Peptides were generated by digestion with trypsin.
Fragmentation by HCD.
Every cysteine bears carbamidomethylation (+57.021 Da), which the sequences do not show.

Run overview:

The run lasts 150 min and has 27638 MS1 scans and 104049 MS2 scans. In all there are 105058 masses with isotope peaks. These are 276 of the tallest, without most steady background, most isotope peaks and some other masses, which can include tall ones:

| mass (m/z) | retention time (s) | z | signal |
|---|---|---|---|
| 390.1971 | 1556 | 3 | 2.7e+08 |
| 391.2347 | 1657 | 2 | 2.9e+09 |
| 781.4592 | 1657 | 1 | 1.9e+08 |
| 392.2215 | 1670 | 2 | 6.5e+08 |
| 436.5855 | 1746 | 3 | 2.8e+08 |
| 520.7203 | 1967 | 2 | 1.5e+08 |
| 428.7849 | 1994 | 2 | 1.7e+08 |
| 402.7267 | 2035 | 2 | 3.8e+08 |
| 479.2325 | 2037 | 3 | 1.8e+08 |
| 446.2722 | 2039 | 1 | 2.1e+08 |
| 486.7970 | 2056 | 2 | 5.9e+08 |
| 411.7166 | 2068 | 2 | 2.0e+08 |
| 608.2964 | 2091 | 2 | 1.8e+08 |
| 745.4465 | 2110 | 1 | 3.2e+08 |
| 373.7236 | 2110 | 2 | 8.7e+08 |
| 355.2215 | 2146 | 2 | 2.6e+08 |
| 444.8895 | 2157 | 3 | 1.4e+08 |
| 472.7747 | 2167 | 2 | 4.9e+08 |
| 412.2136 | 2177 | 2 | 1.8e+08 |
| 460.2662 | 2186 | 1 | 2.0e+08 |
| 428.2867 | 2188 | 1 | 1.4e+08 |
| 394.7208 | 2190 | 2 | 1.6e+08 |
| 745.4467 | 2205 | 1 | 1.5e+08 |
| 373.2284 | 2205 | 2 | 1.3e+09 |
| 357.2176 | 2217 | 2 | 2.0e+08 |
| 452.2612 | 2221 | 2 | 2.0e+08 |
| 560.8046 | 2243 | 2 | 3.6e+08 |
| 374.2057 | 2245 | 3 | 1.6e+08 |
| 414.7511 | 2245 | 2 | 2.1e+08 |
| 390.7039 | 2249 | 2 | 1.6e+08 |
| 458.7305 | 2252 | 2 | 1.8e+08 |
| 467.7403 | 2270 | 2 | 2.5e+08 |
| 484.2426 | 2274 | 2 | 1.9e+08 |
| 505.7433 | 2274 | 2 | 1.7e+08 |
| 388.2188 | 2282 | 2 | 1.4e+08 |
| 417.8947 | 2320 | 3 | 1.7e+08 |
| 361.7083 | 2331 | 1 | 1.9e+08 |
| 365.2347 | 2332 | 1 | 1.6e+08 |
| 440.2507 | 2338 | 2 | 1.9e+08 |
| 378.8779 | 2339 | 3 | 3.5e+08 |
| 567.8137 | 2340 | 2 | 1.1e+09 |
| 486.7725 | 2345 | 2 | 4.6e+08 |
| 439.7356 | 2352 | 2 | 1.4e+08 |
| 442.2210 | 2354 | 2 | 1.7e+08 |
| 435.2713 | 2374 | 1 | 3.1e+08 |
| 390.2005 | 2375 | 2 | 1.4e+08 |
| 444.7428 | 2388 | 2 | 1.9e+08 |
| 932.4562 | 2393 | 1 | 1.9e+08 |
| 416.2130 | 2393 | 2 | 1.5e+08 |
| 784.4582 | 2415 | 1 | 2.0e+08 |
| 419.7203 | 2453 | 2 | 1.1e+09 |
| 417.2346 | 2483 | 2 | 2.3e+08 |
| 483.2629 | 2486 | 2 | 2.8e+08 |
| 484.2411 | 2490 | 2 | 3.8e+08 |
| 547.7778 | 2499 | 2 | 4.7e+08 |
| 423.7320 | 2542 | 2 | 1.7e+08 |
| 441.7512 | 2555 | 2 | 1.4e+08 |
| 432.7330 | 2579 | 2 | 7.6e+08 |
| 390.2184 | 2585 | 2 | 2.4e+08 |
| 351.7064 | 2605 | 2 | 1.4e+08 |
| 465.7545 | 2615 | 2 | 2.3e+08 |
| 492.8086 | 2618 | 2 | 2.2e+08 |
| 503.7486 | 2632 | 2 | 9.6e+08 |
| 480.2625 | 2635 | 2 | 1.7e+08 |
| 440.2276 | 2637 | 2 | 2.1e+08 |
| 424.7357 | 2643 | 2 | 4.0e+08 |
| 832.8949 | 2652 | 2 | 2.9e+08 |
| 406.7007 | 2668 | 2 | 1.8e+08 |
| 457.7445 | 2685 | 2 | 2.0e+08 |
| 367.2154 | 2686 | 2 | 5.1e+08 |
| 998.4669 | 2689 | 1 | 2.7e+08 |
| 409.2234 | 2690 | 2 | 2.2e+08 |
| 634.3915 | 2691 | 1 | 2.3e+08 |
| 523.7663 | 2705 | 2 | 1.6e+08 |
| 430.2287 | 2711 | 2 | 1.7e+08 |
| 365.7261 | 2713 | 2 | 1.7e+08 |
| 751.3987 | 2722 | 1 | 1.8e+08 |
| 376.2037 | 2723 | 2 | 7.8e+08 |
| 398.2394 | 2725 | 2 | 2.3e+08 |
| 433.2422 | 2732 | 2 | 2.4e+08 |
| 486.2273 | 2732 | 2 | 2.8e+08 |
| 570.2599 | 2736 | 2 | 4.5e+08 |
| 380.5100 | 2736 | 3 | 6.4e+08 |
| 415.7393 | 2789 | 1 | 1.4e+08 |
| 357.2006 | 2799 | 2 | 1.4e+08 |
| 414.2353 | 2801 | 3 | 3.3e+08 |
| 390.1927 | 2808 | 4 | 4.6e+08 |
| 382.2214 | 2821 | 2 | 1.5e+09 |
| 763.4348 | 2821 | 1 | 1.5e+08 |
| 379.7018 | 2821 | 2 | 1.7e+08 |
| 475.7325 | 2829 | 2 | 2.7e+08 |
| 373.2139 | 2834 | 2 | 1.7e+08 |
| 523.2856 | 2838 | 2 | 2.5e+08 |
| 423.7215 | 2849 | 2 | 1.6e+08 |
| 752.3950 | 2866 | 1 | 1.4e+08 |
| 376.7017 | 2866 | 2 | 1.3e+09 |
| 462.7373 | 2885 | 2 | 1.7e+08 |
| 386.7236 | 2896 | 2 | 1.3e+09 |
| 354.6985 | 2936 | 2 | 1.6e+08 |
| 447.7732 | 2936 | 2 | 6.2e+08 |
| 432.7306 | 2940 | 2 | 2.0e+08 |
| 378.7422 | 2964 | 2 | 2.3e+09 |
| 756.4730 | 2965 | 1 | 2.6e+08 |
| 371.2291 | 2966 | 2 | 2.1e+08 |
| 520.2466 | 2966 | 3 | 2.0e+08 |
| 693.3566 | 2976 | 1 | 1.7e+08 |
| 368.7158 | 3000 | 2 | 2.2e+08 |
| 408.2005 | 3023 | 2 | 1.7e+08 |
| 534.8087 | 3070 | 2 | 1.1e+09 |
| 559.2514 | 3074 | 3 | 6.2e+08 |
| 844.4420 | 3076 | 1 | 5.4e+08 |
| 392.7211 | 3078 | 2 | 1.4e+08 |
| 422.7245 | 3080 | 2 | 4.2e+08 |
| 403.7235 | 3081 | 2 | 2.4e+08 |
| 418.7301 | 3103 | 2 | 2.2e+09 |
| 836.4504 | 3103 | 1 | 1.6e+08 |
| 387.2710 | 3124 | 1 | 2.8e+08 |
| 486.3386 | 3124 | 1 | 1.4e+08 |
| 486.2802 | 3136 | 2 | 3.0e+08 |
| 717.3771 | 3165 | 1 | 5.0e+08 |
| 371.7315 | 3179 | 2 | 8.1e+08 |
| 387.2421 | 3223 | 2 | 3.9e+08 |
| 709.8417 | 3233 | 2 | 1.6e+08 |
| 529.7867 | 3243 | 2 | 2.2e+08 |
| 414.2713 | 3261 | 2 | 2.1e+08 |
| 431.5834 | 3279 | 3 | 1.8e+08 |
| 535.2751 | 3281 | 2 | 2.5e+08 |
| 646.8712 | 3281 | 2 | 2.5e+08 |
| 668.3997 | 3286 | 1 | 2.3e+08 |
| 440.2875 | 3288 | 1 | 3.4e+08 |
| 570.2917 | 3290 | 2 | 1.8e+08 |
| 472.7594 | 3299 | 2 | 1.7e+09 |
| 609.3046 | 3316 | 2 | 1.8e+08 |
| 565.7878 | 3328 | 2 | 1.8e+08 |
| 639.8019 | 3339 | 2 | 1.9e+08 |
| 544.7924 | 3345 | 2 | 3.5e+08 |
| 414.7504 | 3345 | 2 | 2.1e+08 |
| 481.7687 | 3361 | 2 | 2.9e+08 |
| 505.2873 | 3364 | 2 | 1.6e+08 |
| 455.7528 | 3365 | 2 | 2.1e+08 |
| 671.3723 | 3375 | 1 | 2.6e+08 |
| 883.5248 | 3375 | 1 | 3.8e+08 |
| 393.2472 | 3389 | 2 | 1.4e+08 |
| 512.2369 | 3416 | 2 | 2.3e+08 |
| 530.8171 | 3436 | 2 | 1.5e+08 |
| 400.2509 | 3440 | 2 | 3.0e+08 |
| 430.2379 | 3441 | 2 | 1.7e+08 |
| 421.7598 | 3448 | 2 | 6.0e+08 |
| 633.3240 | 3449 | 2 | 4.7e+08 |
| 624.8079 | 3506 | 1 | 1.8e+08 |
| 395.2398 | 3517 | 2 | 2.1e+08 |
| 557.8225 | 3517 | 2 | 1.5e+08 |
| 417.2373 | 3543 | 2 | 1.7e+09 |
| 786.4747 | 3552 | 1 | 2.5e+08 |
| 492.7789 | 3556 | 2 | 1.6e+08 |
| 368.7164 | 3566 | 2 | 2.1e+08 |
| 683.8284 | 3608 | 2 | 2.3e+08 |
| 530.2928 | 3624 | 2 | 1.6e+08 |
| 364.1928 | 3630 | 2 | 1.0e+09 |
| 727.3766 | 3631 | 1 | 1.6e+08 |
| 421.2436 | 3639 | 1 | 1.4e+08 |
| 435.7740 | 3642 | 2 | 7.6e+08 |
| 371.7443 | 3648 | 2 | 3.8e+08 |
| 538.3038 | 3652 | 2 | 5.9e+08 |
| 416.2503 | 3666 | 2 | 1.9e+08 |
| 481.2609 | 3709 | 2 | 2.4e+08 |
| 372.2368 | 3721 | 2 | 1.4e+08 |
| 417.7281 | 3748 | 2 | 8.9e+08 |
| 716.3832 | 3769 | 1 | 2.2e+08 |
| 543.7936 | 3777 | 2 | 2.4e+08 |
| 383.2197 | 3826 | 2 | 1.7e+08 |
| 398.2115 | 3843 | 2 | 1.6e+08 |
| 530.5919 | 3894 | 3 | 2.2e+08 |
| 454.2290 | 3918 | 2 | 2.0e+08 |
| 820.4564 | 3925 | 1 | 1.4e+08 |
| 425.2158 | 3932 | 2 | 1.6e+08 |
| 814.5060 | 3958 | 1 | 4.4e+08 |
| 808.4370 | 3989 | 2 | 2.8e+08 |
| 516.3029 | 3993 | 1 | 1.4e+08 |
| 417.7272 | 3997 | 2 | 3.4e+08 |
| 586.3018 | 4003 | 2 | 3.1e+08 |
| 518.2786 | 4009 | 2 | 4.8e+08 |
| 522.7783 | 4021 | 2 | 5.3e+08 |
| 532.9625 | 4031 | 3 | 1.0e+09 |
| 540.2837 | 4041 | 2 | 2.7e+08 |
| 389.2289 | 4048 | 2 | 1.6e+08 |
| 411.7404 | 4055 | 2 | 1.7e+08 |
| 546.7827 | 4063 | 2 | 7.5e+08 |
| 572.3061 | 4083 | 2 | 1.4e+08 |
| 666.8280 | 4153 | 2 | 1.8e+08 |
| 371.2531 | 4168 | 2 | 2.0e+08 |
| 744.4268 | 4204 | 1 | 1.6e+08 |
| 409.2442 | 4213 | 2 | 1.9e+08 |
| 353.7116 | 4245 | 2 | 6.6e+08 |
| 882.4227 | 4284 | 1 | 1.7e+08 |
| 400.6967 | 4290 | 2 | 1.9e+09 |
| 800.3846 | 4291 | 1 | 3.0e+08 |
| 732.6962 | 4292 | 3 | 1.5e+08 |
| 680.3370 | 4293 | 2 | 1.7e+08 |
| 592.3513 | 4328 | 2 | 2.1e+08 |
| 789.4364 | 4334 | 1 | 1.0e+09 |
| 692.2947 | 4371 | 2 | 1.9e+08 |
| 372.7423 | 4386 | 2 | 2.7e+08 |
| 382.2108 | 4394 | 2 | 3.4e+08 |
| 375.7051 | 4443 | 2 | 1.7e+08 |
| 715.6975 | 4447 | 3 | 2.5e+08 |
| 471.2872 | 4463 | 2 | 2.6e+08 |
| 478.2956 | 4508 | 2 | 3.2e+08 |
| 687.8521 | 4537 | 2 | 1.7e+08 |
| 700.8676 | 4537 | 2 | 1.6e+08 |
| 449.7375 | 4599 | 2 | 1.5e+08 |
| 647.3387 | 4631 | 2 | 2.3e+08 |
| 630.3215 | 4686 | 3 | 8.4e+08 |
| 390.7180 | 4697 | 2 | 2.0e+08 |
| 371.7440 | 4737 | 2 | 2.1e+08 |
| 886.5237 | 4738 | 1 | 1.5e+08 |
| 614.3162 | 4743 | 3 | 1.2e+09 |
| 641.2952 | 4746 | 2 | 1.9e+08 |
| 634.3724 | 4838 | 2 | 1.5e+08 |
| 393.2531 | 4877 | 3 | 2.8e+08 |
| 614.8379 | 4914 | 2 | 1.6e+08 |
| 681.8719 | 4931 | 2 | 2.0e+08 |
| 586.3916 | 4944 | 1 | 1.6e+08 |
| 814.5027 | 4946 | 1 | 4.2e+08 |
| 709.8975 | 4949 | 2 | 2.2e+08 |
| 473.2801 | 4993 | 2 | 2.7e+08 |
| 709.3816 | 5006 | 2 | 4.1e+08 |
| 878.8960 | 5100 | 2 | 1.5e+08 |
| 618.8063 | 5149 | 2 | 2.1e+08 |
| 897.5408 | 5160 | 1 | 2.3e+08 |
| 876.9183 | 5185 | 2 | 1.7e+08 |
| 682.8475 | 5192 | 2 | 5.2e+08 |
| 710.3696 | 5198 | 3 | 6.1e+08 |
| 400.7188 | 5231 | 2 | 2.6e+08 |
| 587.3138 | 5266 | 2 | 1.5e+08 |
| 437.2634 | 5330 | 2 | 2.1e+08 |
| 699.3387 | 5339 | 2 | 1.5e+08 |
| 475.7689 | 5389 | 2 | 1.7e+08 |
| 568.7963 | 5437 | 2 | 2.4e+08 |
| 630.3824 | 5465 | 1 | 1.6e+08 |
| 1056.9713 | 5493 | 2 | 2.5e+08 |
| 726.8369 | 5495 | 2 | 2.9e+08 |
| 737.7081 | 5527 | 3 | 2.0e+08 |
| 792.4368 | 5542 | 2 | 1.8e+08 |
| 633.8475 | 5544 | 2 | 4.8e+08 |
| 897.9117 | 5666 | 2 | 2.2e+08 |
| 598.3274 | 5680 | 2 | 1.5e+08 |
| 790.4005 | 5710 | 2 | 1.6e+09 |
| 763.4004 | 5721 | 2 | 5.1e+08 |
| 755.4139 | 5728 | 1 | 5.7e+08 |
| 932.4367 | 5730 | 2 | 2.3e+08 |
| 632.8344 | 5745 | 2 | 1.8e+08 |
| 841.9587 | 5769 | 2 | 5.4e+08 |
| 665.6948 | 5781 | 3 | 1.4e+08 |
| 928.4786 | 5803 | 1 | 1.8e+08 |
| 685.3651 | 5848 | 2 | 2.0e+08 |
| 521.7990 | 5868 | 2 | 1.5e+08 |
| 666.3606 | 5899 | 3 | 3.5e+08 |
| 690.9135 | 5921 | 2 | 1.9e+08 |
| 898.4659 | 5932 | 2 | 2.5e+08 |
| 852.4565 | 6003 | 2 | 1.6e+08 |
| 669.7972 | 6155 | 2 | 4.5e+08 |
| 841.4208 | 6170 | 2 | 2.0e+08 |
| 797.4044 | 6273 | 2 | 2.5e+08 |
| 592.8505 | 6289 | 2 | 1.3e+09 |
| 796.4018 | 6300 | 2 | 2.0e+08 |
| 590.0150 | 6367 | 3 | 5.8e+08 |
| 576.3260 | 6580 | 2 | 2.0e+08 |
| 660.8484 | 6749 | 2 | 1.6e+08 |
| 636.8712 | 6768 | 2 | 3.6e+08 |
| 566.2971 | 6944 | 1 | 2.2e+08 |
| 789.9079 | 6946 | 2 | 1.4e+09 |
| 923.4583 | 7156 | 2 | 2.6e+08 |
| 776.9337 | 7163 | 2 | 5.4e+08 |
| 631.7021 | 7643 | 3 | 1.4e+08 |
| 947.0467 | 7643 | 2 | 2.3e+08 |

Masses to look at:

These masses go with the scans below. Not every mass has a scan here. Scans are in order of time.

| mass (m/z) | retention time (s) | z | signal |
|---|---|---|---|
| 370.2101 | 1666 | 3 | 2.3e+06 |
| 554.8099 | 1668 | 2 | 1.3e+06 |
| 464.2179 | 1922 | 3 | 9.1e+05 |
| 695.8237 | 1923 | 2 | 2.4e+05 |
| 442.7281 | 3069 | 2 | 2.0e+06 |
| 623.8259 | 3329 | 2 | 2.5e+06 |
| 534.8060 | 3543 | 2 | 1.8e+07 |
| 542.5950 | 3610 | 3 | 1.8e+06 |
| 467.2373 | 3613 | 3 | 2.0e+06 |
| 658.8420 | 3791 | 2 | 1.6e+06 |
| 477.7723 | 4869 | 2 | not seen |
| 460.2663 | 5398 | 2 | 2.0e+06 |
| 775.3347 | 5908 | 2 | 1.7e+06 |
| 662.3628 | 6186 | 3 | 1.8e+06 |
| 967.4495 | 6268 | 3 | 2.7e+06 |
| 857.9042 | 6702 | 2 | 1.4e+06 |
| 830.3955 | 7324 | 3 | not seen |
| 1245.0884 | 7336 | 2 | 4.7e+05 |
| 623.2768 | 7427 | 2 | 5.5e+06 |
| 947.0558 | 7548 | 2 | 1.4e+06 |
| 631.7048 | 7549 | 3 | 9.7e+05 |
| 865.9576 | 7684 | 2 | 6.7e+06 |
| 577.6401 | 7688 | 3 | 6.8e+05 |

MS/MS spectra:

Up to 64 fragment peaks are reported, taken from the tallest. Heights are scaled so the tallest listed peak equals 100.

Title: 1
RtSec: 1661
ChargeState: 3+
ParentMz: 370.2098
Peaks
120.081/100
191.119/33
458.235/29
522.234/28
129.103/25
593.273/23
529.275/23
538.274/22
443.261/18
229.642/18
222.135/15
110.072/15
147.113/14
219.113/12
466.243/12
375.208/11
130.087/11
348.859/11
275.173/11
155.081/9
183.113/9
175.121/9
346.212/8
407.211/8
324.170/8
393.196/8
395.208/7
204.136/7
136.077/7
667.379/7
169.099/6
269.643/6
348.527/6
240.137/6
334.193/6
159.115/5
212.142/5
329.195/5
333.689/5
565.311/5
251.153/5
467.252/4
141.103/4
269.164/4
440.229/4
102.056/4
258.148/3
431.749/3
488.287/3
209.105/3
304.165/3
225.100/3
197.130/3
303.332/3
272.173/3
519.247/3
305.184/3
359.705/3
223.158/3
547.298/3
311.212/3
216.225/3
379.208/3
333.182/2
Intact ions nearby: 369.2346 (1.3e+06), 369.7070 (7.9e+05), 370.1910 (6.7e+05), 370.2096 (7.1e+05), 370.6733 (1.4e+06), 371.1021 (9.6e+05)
Interpretation: SVHAAVTPAAGK
P(correct): 99%
Ions assigned: 110.07 imm(H), 129.10 y1-H2O, 130.09 y1-NH3, 147.11 y1, 159.12 a2, 169.10 b2-H2O, 204.14 y2, 222.14 y5²⁺, 240.14 int PAA, 258.15 y3-NH3, 275.17 y3, 324.17 b3, 346.21 y4, 379.21 int VHAA, 395.21 b4, 443.26 y5, 466.24 b5, 547.30 b6-H2O, 565.31 b6

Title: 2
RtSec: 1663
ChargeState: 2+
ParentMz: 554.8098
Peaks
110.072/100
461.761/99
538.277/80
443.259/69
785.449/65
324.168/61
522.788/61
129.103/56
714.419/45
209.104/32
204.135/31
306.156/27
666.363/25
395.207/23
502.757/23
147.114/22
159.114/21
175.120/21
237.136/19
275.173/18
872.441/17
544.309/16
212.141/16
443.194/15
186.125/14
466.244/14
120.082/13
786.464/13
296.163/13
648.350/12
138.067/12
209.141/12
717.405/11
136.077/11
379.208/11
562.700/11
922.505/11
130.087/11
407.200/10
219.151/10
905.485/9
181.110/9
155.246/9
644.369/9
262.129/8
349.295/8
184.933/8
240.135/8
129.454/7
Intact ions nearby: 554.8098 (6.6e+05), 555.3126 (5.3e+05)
Same neutral mass as scan 1, at another charge and at about the same time. The peaks in common include scan 1's b3, b4, b5, y1, y2, y3 and y5.
Interpretation: SVHAAVTPAAGK
P(correct): 99%
Ions assigned: 110.07 imm(H), 129.10 y1-H2O, 130.09 y1-NH3, 147.11 y1, 159.11 a2, 181.11 int HA-CO, 186.13 y2-H2O, 204.14 y2, 209.10 int HA, 209.14 int VH-CO, 237.14 int VH, 240.14 int PAA, 275.17 y3, 306.16 b3-H2O, 324.17 b3, 379.21 int VHAA, 395.21 b4, 443.26 y5, 461.76 y10²⁺, 466.24 b5, 544.31 y6, 648.35 b7-H2O, 666.36 b7, 714.42 y8, 785.45 y9, 905.49 b10, 922.51 y10

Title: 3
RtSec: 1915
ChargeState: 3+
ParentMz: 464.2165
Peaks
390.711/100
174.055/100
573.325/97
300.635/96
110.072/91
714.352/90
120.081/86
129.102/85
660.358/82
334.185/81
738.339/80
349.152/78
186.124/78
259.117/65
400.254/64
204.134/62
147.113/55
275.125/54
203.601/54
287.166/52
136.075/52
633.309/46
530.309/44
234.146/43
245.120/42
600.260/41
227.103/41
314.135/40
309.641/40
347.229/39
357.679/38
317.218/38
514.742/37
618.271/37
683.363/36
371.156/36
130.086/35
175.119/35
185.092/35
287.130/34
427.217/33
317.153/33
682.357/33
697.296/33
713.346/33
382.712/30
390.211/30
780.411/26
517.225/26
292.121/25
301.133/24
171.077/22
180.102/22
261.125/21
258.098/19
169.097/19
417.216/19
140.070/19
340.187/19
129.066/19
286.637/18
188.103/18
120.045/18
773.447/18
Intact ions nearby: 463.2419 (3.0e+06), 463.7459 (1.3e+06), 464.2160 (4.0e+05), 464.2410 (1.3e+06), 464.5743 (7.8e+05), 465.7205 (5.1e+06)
Interpretation: NTFGNSHSNDIGK
P(correct): 90%
Ions assigned: 110.07 imm(H), 120.08 imm(F), 129.10 y1-H2O, 130.09 y1-NH3, 147.11 y1, 186.12 y2-H2O, 188.10 a2, 204.13 y2, 317.22 y3, 514.74 y10²⁺
Probably mixed in: HHNQTLSPEISK, charge 3, m/z 464.24; its peaks: 234.15 y2, 275.13 b2, 347.23 y3, 517.23 b4, 573.33 y5, 618.27 b5, 660.36 y6

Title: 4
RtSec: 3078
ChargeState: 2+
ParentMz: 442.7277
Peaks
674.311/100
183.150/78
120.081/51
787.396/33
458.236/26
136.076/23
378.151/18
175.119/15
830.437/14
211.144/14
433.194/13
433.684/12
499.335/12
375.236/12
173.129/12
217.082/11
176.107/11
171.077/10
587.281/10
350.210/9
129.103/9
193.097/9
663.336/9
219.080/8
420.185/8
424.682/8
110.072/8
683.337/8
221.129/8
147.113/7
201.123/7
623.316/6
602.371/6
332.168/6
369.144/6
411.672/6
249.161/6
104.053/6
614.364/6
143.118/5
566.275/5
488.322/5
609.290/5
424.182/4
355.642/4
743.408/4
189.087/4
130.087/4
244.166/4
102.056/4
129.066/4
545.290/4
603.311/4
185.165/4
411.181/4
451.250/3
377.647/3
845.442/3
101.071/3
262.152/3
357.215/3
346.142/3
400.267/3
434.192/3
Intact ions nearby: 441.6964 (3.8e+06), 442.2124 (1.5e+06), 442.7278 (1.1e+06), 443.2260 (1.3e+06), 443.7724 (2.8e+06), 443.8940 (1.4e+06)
Interpretation: PISEGPER
P(correct): 99%
Ions assigned: 102.06 imm(E), 175.12 y1, 183.15 a2, 211.14 b2, 458.24 y4, 587.28 y5, 674.31 y6, 787.40 y7

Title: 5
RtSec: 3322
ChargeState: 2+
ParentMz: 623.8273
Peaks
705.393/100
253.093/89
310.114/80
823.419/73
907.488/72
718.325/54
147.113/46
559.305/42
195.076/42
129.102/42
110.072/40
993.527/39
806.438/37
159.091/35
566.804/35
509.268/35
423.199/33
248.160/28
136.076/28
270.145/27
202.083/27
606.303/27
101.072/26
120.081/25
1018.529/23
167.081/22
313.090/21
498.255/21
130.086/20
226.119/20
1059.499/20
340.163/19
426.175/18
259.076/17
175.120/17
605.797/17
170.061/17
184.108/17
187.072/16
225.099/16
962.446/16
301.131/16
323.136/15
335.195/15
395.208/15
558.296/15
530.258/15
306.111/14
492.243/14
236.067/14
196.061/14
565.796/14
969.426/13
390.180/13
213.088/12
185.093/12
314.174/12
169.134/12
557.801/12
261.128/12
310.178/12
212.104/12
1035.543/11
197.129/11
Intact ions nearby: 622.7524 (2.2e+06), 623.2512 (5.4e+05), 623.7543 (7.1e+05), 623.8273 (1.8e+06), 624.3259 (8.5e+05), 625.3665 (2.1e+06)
Interpretation: NPQTTPVNFTK
P(correct): 99%
Ions assigned: 101.07 imm(Q), 120.08 imm(F), 129.10 y1-H2O, 130.09 y1-NH3, 147.11 y1, 184.11 a2, 195.08 b2-NH3, 212.10 b2, 248.16 y2, 323.14 b3-NH3, 340.16 b3, 395.21 y7-NH3²⁺, 423.20 b4-H2O, 492.24 y4-NH3, 509.27 y4, 557.80 y10-H2O²⁺, 558.30 y10-NH3²⁺, 566.80 y10²⁺, 705.39 y6, 806.44 y7, 907.49 y8, 1018.53 y9-NH3, 1035.54 y9
Probably mixed in: DHGLPVEYSTK, charge 2, m/z 623.31; its peaks: 253.09 b2, 310.11 b3, 335.20 y3, 498.26 y4, 823.42 y7, 993.53 y9

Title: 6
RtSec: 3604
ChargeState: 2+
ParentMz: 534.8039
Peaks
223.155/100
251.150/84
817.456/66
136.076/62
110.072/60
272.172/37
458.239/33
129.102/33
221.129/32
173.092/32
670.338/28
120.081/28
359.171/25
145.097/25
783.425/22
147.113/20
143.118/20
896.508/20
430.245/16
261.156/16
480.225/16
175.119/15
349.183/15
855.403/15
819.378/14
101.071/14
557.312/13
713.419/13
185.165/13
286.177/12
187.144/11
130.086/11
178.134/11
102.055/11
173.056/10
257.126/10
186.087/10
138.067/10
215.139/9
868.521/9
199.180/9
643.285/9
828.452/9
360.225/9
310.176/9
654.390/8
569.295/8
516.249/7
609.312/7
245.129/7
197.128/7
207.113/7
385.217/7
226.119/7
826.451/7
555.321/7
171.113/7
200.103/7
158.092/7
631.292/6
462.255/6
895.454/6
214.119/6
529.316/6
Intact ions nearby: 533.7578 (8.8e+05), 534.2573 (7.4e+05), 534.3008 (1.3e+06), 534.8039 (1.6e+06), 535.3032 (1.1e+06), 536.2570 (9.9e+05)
Interpretation: TALLTGTTYK
P(correct): 99%
Ions assigned: 129.10 y1-H2O, 130.09 y1-NH3, 136.08 imm(Y), 145.10 a2, 147.11 y1, 173.09 b2, 286.18 b3, 310.18 y2, 569.30 y5, 670.34 y6, 783.43 y7, 896.51 y8

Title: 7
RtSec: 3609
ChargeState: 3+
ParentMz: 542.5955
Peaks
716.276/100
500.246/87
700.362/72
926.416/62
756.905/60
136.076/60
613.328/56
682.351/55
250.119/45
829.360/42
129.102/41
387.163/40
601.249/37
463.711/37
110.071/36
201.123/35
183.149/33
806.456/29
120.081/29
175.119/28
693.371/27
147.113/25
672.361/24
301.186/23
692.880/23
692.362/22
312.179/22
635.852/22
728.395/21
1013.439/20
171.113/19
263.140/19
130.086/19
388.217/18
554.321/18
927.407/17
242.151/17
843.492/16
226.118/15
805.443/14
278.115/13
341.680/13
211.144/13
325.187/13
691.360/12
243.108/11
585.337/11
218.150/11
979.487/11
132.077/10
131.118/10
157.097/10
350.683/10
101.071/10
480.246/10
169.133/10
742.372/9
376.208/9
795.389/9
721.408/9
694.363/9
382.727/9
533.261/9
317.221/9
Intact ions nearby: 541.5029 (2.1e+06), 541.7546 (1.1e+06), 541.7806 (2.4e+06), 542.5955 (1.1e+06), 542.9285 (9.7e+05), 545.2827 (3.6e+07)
Interpretation: RDDILSPIDCEHR
P(correct): 99%
Ions assigned: 110.07 imm(H), 175.12 y1, 183.15 int PI-CO, 201.12 int LS, 211.14 int PI, 312.18 y2, 341.68 b6-H2O²⁺, 350.68 b6²⁺, 387.16 b3, 463.71 y7²⁺, 500.25 b4, 585.34 a5, 601.25 y4, 613.33 b5, 672.36 a6, 682.35 b6-H2O, 700.36 b6, 716.28 y5, 829.36 y6, 926.42 y7, 1013.44 y8

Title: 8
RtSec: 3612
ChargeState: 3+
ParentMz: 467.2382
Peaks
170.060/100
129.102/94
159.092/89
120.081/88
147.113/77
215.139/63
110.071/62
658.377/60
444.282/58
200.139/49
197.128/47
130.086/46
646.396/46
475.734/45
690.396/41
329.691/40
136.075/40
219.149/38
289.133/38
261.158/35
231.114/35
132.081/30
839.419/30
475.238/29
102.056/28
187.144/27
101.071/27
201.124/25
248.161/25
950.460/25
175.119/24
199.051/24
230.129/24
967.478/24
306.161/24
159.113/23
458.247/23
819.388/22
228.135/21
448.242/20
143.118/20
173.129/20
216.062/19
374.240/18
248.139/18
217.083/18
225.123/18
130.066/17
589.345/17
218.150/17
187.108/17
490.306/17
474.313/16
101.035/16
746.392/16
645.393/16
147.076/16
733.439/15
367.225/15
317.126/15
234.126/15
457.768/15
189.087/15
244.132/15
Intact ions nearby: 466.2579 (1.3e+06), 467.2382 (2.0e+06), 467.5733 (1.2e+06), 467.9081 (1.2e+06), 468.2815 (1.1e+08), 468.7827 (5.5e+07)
Interpretation: WFVQEEHPVTK
P(correct): 99%
Ions assigned: 101.07 imm(Q), 102.06 imm(E), 110.07 imm(H), 120.08 imm(F), 129.10 y1-H2O, 130.09 y1-NH3, 147.11 y1, 159.09 imm(W), 248.16 y2, 306.16 a2, 444.28 y4, 475.24 y8-H2O²⁺, 475.73 y8-NH3²⁺, 839.42 y7, 950.46 y8-NH3, 967.48 y8

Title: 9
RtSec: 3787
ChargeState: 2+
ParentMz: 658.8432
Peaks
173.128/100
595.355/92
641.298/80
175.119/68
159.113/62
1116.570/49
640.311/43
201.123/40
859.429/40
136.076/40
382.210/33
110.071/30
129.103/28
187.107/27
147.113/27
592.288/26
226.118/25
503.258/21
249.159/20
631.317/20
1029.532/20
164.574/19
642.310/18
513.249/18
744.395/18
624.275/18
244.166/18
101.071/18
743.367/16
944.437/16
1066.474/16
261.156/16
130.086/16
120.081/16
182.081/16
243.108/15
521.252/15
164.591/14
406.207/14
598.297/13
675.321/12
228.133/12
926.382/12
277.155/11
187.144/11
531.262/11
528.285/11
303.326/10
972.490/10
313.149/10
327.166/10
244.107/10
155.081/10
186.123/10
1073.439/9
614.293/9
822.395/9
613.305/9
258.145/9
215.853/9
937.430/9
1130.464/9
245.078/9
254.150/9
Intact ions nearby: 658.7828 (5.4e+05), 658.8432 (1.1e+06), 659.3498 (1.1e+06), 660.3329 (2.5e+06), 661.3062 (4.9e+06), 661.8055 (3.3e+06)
Interpretation: SLSGLDLQNQNK
P(correct): 99%
Ions assigned: 101.07 imm(Q), 129.10 y1-H2O, 130.09 y1-NH3, 147.11 y1, 173.13 a2, 201.12 b2, 258.15 int LSG, 261.16 y2, 327.17 b4-H2O, 503.26 y4, 614.29 y5-NH3, 631.32 y5, 744.40 y6, 859.43 y7, 1029.53 y9, 1116.57 y10

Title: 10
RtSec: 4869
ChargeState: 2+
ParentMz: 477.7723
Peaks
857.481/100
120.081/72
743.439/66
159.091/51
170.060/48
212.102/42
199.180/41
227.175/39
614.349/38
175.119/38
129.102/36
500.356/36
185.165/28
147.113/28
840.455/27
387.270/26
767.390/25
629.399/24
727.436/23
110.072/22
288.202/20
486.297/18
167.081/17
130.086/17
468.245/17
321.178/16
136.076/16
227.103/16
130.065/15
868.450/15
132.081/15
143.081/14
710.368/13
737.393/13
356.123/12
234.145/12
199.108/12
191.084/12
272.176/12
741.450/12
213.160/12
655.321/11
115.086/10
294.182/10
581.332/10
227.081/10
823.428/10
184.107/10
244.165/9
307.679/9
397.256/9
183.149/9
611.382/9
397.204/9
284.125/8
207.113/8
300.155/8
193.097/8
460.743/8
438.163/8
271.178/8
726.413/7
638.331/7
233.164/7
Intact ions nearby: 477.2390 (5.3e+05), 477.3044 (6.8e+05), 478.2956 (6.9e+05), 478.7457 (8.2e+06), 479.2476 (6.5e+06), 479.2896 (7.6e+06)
Interpretation: PNNELVIR
P(correct): 99%
Ions assigned: 175.12 y1, 184.11 a2, 212.10 b2, 271.18 y2-NH3, 288.20 y2, 387.27 y3, 438.16 b4-NH3, 500.36 y4, 611.38 y5-H2O, 629.40 y5, 726.41 y6-NH3, 743.44 y6, 840.46 y7-NH3, 857.48 y7

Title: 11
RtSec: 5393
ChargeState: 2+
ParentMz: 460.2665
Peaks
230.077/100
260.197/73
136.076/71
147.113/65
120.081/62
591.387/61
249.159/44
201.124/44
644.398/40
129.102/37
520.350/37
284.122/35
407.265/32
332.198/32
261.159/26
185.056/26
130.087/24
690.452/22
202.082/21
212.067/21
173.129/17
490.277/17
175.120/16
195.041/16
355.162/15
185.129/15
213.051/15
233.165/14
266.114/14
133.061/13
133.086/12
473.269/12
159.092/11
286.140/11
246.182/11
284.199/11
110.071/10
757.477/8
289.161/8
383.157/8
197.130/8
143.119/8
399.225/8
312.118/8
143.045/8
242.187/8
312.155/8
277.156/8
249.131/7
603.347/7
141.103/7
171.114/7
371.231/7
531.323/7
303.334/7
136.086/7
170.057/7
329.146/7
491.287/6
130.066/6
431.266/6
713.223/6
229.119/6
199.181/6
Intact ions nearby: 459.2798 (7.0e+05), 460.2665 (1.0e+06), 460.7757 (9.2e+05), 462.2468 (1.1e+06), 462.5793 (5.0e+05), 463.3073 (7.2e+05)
Interpretation: DNVALFLK
P(correct): 99%
Ions assigned: 120.08 imm(F), 129.10 y1-H2O, 130.09 y1-NH3, 143.12 int VA-CO, 147.11 y1, 171.11 int VA, 185.13 int AL, 202.08 a2, 212.07 b2-H2O, 213.05 b2-NH3, 230.08 b2, 233.17 int LF-CO, 242.19 y2-H2O, 260.20 y2, 261.16 int LF, 284.20 int VAL, 312.12 b3-NH3, 329.15 b3, 332.20 int ALF, 383.16 b4-NH3, 407.27 y3, 431.27 int VALF, 520.35 y4, 591.39 y5, 690.45 y6

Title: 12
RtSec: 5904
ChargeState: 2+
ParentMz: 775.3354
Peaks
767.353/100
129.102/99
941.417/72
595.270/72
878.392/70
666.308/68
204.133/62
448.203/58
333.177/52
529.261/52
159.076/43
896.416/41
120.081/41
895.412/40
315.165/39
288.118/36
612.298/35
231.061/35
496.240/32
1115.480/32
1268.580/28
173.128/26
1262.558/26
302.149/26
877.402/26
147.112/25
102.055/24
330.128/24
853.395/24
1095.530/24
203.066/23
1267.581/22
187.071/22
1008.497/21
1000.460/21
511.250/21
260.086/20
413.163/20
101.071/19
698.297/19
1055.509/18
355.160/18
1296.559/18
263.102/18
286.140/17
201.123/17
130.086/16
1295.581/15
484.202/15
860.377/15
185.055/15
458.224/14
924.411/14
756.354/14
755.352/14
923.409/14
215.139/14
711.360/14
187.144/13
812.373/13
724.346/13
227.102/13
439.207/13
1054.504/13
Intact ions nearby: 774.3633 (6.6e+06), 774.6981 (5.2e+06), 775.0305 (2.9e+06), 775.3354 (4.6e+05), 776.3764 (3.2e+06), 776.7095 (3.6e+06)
Interpretation: TGEFDFEEVYADK
P(correct): 99%
Ions assigned: 102.06 imm(E), 120.08 imm(F), 129.10 y1-H2O, 130.09 y1-NH3, 147.11 y1, 159.08 b2, 288.12 b3, 315.17 y3-H2O, 333.18 y3, 496.24 y4, 724.35 y6, 853.40 y7, 1000.46 y8, 1115.48 y9, 1262.56 y10
Probably mixed in: DDVKAPEGELGDSLQTAFDEGK, charge 3, m/z 774.36; its peaks: 204.13 y2, 231.06 b2, 330.13 b3, 448.20 y4, 458.22 b4, 529.26 b5, 595.27 y5, 666.31 y6, 755.35 b7, 767.35 y7, 812.37 b8, 895.41 y8, 941.42 b9, 1008.50 y9, 1054.50 b10, 1095.53 y10, 1267.58 y12

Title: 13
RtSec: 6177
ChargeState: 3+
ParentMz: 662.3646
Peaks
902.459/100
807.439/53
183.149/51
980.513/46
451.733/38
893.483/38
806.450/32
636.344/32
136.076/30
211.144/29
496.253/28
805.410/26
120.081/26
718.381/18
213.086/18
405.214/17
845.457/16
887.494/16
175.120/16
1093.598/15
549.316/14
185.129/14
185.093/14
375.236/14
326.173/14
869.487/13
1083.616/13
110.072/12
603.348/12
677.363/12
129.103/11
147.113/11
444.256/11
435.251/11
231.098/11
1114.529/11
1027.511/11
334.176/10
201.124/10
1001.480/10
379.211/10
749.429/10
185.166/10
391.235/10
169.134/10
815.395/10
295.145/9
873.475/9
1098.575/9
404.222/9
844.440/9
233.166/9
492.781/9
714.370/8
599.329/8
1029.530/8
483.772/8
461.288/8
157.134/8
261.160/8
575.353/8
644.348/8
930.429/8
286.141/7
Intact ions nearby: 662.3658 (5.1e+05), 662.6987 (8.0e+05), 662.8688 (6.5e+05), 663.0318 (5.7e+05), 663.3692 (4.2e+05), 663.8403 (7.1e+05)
Interpretation: PLPLHLESPVPSDIDISR
P(correct): 99%
Ions assigned: 110.07 imm(H), 175.12 y1, 183.15 a2, 211.14 b2, 375.24 y3, 435.25 b8-H2O²⁺, 444.26 b8²⁺, 451.73 y8²⁺, 461.29 int LPLH, 483.77 b9-H2O²⁺, 492.78 b9²⁺, 603.35 y5, 677.36 int PLHLES, 714.37 y13²⁺, 718.38 y6, 805.41 y7, 869.49 b8-H2O, 887.49 b8, 902.46 y8, 1083.62 b10, 1098.58 y10

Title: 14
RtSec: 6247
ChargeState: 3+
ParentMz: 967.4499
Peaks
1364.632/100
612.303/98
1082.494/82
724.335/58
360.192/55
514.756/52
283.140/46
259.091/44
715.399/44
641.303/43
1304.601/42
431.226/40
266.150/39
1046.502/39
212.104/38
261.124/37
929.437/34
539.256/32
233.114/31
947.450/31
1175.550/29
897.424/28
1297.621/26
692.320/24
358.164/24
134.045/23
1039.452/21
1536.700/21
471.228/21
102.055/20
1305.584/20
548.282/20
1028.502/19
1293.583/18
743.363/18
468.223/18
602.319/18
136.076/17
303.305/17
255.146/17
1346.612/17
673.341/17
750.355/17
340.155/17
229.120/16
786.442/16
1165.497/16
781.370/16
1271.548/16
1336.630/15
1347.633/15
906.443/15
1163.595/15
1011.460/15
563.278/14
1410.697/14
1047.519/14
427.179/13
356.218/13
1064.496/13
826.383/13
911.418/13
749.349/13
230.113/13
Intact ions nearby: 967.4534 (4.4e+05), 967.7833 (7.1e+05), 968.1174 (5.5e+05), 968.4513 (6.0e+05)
Interpretation: GGAPGGAAGGAPGGFPGGAPPAPEAEGPTVEEVD
P(correct): 90%
Ions assigned: 102.06 imm(E), 134.05 y1, 212.10 int PGG, 233.11 y2, 255.15 a4, 266.15 int APP, 283.14 b4, 427.18 int PEAE, 468.22 b7, 539.26 b8, 563.28 int PPAPEA, 724.34 b11, 929.44 y32³⁺, 1064.50 b15-H2O, 1082.49 b15, 1271.55 y12, 1293.58 b18, 1336.63 a19, 1346.61 b19-H2O, 1364.63 b19, 1536.70 y15

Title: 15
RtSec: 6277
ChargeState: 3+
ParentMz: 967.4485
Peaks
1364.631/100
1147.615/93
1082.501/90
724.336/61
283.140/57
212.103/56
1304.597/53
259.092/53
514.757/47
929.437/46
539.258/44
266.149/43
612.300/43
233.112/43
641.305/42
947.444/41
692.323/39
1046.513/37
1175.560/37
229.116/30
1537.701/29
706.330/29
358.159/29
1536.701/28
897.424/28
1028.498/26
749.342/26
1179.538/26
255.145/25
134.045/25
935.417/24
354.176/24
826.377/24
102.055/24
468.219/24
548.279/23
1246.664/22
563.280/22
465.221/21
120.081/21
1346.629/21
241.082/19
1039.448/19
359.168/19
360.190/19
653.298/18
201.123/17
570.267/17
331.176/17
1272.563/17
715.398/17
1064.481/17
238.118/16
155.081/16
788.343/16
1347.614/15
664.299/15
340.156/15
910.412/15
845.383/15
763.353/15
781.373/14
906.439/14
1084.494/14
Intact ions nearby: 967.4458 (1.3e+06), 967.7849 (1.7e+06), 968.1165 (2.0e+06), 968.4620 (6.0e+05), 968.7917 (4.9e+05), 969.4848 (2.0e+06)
Same precursor as scan 14. The peaks in common include that scan's b8, b11, b15, b19, y1, y2, y15 and y32³⁺.
Interpretation: GGAPGGAAGGAPGGFPGGAPPAPEAEGPTVEEVD
P(correct): 90%
Ions assigned: 102.06 imm(E), 120.08 imm(F), 134.05 y1, 212.10 int PGG, 233.11 y2, 255.15 a4, 266.15 int APP, 283.14 b4, 340.16 b5, 354.18 int PGGAA, 358.16 int VEE, 359.17 int PGGF, 468.22 b7, 539.26 b8, 563.28 int PPAPEA, 653.30 b10, 706.33 b11-H2O, 724.34 b11, 845.38 y8, 929.44 y32³⁺, 935.42 b14, 1064.48 b15-H2O, 1082.50 b15, 1179.54 b16, 1346.63 b19-H2O, 1364.63 b19, 1536.70 y15, 1537.70 y15 M+1

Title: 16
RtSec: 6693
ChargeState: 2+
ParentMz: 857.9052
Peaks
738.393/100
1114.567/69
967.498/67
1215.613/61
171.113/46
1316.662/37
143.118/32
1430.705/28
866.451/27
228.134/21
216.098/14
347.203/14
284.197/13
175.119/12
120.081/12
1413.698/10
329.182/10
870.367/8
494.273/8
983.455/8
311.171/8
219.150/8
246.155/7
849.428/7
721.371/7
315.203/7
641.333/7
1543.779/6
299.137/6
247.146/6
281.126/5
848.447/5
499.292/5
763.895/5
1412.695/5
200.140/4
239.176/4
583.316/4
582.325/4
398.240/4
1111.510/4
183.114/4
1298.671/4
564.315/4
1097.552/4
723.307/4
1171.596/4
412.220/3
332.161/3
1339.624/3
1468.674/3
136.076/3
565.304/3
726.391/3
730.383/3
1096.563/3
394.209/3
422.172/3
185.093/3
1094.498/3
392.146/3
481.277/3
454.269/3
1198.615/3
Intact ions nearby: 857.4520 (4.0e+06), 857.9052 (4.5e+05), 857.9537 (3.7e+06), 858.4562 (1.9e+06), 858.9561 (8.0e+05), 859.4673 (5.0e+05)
Interpretation: VFEDLQLFETACDK
P(correct): 90%
Ions assigned: 120.08 imm(F), 219.15 a2, 247.15 b2, 422.17 y3, 723.31 y6, 870.37 y7, 983.46 y8, 1094.50 y9-NH3, 1111.51 y9, 1339.62 y11, 1468.67 y12

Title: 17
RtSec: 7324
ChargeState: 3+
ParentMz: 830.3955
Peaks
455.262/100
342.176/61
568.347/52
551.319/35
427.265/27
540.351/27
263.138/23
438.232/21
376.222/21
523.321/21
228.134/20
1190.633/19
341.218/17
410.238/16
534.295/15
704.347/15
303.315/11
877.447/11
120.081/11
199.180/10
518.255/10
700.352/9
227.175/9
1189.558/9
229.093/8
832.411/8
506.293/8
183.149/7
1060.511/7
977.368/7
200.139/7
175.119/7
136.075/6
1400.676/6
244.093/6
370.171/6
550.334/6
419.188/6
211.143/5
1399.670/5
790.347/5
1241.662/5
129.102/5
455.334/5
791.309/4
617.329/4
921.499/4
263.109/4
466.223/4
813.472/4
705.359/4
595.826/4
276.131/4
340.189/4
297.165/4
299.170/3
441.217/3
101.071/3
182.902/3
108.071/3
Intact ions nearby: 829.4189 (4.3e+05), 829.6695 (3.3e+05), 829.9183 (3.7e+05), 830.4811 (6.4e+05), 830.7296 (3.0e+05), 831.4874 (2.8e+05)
Interpretation: SDSSNSNVGEIPLEDLQSVVEDR
P(correct): 90%
Ions assigned: 101.07 imm(Q), 175.12 y1, 419.19 y3, 518.26 y4, 617.33 y5, 700.35 y12²⁺, 704.35 y6, 791.31 b8, 832.41 y7, 977.37 b10, 1060.51 y9, 1189.56 y10, 1399.67 y12, 1400.68 y12 M+1

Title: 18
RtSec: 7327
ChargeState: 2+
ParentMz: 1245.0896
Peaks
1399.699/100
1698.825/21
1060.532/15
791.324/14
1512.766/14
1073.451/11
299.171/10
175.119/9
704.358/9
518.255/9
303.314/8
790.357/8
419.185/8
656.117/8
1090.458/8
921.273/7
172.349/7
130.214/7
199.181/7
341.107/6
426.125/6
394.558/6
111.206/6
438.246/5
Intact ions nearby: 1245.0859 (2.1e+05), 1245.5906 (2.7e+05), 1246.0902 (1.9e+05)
Same neutral mass as scan 17, at another charge and at about the same time. The peaks in common include scan 17's b8, y1, y3, y4, y6, y9 and y12.
Interpretation: SDSSNSNVGEIPLEDLQSVVEDR
P(correct): 90%
Ions assigned: 175.12 y1, 419.19 y3, 518.26 y4, 704.36 y6, 791.32 b8, 1060.53 y9, 1073.45 b11-NH3, 1090.46 b11, 1399.70 y12, 1512.77 y13, 1698.83 y15

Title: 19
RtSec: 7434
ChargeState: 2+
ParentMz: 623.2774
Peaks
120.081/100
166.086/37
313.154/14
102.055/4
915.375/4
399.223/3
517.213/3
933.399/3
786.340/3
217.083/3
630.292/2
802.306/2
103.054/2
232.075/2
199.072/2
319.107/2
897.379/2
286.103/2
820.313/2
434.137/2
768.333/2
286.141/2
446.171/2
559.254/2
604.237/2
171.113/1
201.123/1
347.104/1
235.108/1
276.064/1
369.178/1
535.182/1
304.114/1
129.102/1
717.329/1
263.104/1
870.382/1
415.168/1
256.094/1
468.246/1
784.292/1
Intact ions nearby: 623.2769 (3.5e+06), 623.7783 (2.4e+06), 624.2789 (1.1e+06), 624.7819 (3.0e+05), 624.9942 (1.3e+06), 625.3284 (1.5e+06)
Interpretation: IGLDCASSEFF
P(correct): 99%
Ions assigned: 102.06 imm(E), 120.08 imm(F), 166.09 y1, 171.11 b2, 199.07 int SE-H2O, 217.08 int SE, 232.08 int CA, 276.06 int DC, 286.10 int SSE-H2O, 286.14 int GLD, 304.11 int SSE, 313.15 y2, 319.11 int CAS, 347.10 int DCA, 399.22 b4, 434.14 int DCAS, 446.17 int GLDC, 559.25 b5, 630.29 b6, 717.33 b7, 786.34 b8-H2O, 933.40 b9

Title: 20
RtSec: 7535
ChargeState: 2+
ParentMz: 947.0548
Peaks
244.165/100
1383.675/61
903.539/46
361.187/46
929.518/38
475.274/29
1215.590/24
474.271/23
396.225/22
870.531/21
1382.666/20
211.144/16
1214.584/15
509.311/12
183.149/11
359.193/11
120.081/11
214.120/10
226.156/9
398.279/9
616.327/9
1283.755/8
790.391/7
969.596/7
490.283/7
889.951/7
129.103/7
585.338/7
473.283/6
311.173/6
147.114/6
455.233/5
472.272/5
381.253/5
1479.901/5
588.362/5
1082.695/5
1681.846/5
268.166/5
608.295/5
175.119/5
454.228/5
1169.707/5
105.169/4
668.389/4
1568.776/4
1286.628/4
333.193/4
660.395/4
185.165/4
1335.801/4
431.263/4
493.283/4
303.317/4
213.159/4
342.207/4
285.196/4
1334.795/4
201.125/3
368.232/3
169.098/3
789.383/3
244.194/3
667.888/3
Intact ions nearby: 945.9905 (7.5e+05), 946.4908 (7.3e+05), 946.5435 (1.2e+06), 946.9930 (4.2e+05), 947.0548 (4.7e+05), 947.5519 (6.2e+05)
Interpretation: VISNPVNSLVPIAVETLK
P(correct): 90%
Ions assigned: 129.10 y1-H2O, 147.11 y1, 185.17 a2, 213.16 b2, 396.23 b4-H2O, 472.27 y4-H2O, 490.28 y4, 493.28 b5-H2O, 660.40 y6, 870.53 y8, 969.60 y9, 1082.70 y10, 1169.71 y11, 1283.76 y12, 1479.90 y14

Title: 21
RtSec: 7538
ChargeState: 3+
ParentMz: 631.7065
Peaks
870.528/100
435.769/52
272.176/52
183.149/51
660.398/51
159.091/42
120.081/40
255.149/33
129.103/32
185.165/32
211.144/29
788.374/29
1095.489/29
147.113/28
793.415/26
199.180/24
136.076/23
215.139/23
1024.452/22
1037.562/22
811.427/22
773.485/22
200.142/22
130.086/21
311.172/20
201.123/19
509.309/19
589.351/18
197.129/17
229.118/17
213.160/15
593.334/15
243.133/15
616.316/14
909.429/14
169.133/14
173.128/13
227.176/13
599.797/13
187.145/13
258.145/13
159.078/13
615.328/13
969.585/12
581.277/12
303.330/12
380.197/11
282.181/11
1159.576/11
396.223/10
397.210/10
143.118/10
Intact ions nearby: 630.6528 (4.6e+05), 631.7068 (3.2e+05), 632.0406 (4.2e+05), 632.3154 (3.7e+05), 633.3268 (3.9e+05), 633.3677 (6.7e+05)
Same neutral mass as scan 20, in a different charge state and at about the same time. Recurring here: that scan's b2, y1, y6, y8 and y9.
Interpretation: VISNPVNSLVPIAVETLK
P(correct): 90%
Ions assigned: 129.10 y1-H2O, 130.09 y1-NH3, 147.11 y1, 185.17 a2, 213.16 b2, 282.18 b3-H2O, 311.17 int NPV, 396.22 b4-H2O, 397.21 b4-NH3, 435.77 y8²⁺, 589.35 y5, 593.33 b6-NH3, 660.40 y6, 773.49 y7, 793.42 b8-H2O, 811.43 b8, 870.53 y8, 969.59 y9

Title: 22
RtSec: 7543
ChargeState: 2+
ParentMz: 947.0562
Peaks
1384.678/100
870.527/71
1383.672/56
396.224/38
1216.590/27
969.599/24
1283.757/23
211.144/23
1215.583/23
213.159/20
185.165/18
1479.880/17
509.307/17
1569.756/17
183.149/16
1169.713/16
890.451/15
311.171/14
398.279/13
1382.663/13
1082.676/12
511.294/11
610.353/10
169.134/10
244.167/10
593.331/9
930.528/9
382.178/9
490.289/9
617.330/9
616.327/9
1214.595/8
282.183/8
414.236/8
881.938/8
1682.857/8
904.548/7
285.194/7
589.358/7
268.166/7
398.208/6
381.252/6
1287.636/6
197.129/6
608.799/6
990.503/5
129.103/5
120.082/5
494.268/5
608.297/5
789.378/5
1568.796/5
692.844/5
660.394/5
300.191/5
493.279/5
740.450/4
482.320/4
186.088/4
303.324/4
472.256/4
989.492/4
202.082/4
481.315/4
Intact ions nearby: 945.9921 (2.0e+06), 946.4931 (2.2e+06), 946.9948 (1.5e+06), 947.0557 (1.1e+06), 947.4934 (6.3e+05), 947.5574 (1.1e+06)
Same neutral mass as scan 21, in a different charge state and at about the same time. The peaks in common include that scan's b2, y5, y6, y8 and y9.
Interpretation: VISNPVNSLVPIAVETLK
P(correct): 99%
Ions assigned: 129.10 y1-H2O, 185.17 a2, 213.16 b2, 282.18 b3-H2O, 300.19 b3, 311.17 int NPV, 381.25 int VPIA, 396.22 b4-H2O, 414.24 b4, 490.29 y4, 493.28 b5-H2O, 494.27 b5-NH3, 511.29 b5, 589.36 y5, 593.33 b6-NH3, 610.35 b6, 660.39 y6, 740.45 y14²⁺, 870.53 y8, 969.60 y9, 1082.68 y10, 1169.71 y11, 1283.76 y12, 1479.88 y14

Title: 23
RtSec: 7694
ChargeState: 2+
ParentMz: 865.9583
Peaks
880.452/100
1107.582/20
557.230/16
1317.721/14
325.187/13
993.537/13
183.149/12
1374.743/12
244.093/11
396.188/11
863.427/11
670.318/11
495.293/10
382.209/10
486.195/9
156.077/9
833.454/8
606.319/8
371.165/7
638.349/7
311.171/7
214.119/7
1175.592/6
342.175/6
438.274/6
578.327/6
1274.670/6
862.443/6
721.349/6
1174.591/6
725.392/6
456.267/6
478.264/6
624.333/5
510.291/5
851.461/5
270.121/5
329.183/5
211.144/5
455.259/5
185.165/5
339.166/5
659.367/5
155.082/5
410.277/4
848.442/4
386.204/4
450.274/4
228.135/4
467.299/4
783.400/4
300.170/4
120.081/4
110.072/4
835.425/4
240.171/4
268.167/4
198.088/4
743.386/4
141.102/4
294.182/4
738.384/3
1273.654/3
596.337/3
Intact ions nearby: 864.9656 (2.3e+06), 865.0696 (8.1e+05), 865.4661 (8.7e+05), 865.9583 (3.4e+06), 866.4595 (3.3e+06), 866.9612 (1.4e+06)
Interpretation: EGGLGPINIPLLADTNH
P(correct): 99%
Ions assigned: 110.07 imm(H), 155.08 int GP, 156.08 y1, 183.15 int PI-CO, 211.14 int PI, 228.14 int IN, 244.09 b3, 268.17 int LGP, 270.12 y2, 325.19 int PIN, 339.17 b4-H2O, 371.17 y3, 382.21 int GPIN, 396.19 b5-H2O, 438.27 int PINI, 486.20 y4, 510.29 int PLLAD, 557.23 y5, 596.34 a7, 606.32 b7-H2O, 624.33 b7, 659.37 y12²⁺, 670.32 y6, 721.35 b8-NH3, 738.38 b8, 783.40 y7, 833.45 b9-H2O, 851.46 b9, 862.44 y8-H2O, 863.43 y8-NH3, 880.45 y8, 993.54 y9, 1107.58 y10, 1317.72 y12, 1374.74 y13

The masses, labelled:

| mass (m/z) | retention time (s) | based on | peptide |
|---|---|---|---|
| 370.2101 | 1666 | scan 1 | SVHAAVTPAAGK |
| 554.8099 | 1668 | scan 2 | SVHAAVTPAAGK |
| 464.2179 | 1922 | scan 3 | NTFGNSHSNDIGK |
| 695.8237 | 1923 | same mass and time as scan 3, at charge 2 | NTFGNSHSNDIGK |
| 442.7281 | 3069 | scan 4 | PISEGPER |
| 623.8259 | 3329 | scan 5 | NPQTTPVNFTK |
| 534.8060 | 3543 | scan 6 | TALLTGTTYK |
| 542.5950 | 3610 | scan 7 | RDDILSPIDCEHR |
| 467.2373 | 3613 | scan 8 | WFVQEEHPVTK |
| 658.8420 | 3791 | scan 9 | SLSGLDLQNQNK |
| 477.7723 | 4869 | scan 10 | PNNELVIR |
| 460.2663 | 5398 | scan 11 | DNVALFLK |
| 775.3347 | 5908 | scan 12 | TGEFDFEEVYADK |
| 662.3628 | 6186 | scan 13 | PLPLHLESPVPSDIDISR |
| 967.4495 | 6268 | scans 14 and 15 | GGAPGGAAGGAPGGFPGGAPPAPEAEGPTVEEVD |
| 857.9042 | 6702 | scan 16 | VFEDLQLFETACDK |
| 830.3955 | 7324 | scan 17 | SDSSNSNVGEIPLEDLQSVVEDR |
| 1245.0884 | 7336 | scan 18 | SDSSNSNVGEIPLEDLQSVVEDR |
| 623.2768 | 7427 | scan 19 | IGLDCASSEFF |
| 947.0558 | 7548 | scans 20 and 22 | VISNPVNSLVPIAVETLK |
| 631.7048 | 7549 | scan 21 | VISNPVNSLVPIAVETLK |
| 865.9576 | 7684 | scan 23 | EGGLGPINIPLLADTNH |
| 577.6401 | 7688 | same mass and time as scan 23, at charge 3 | EGGLGPINIPLLADTNH |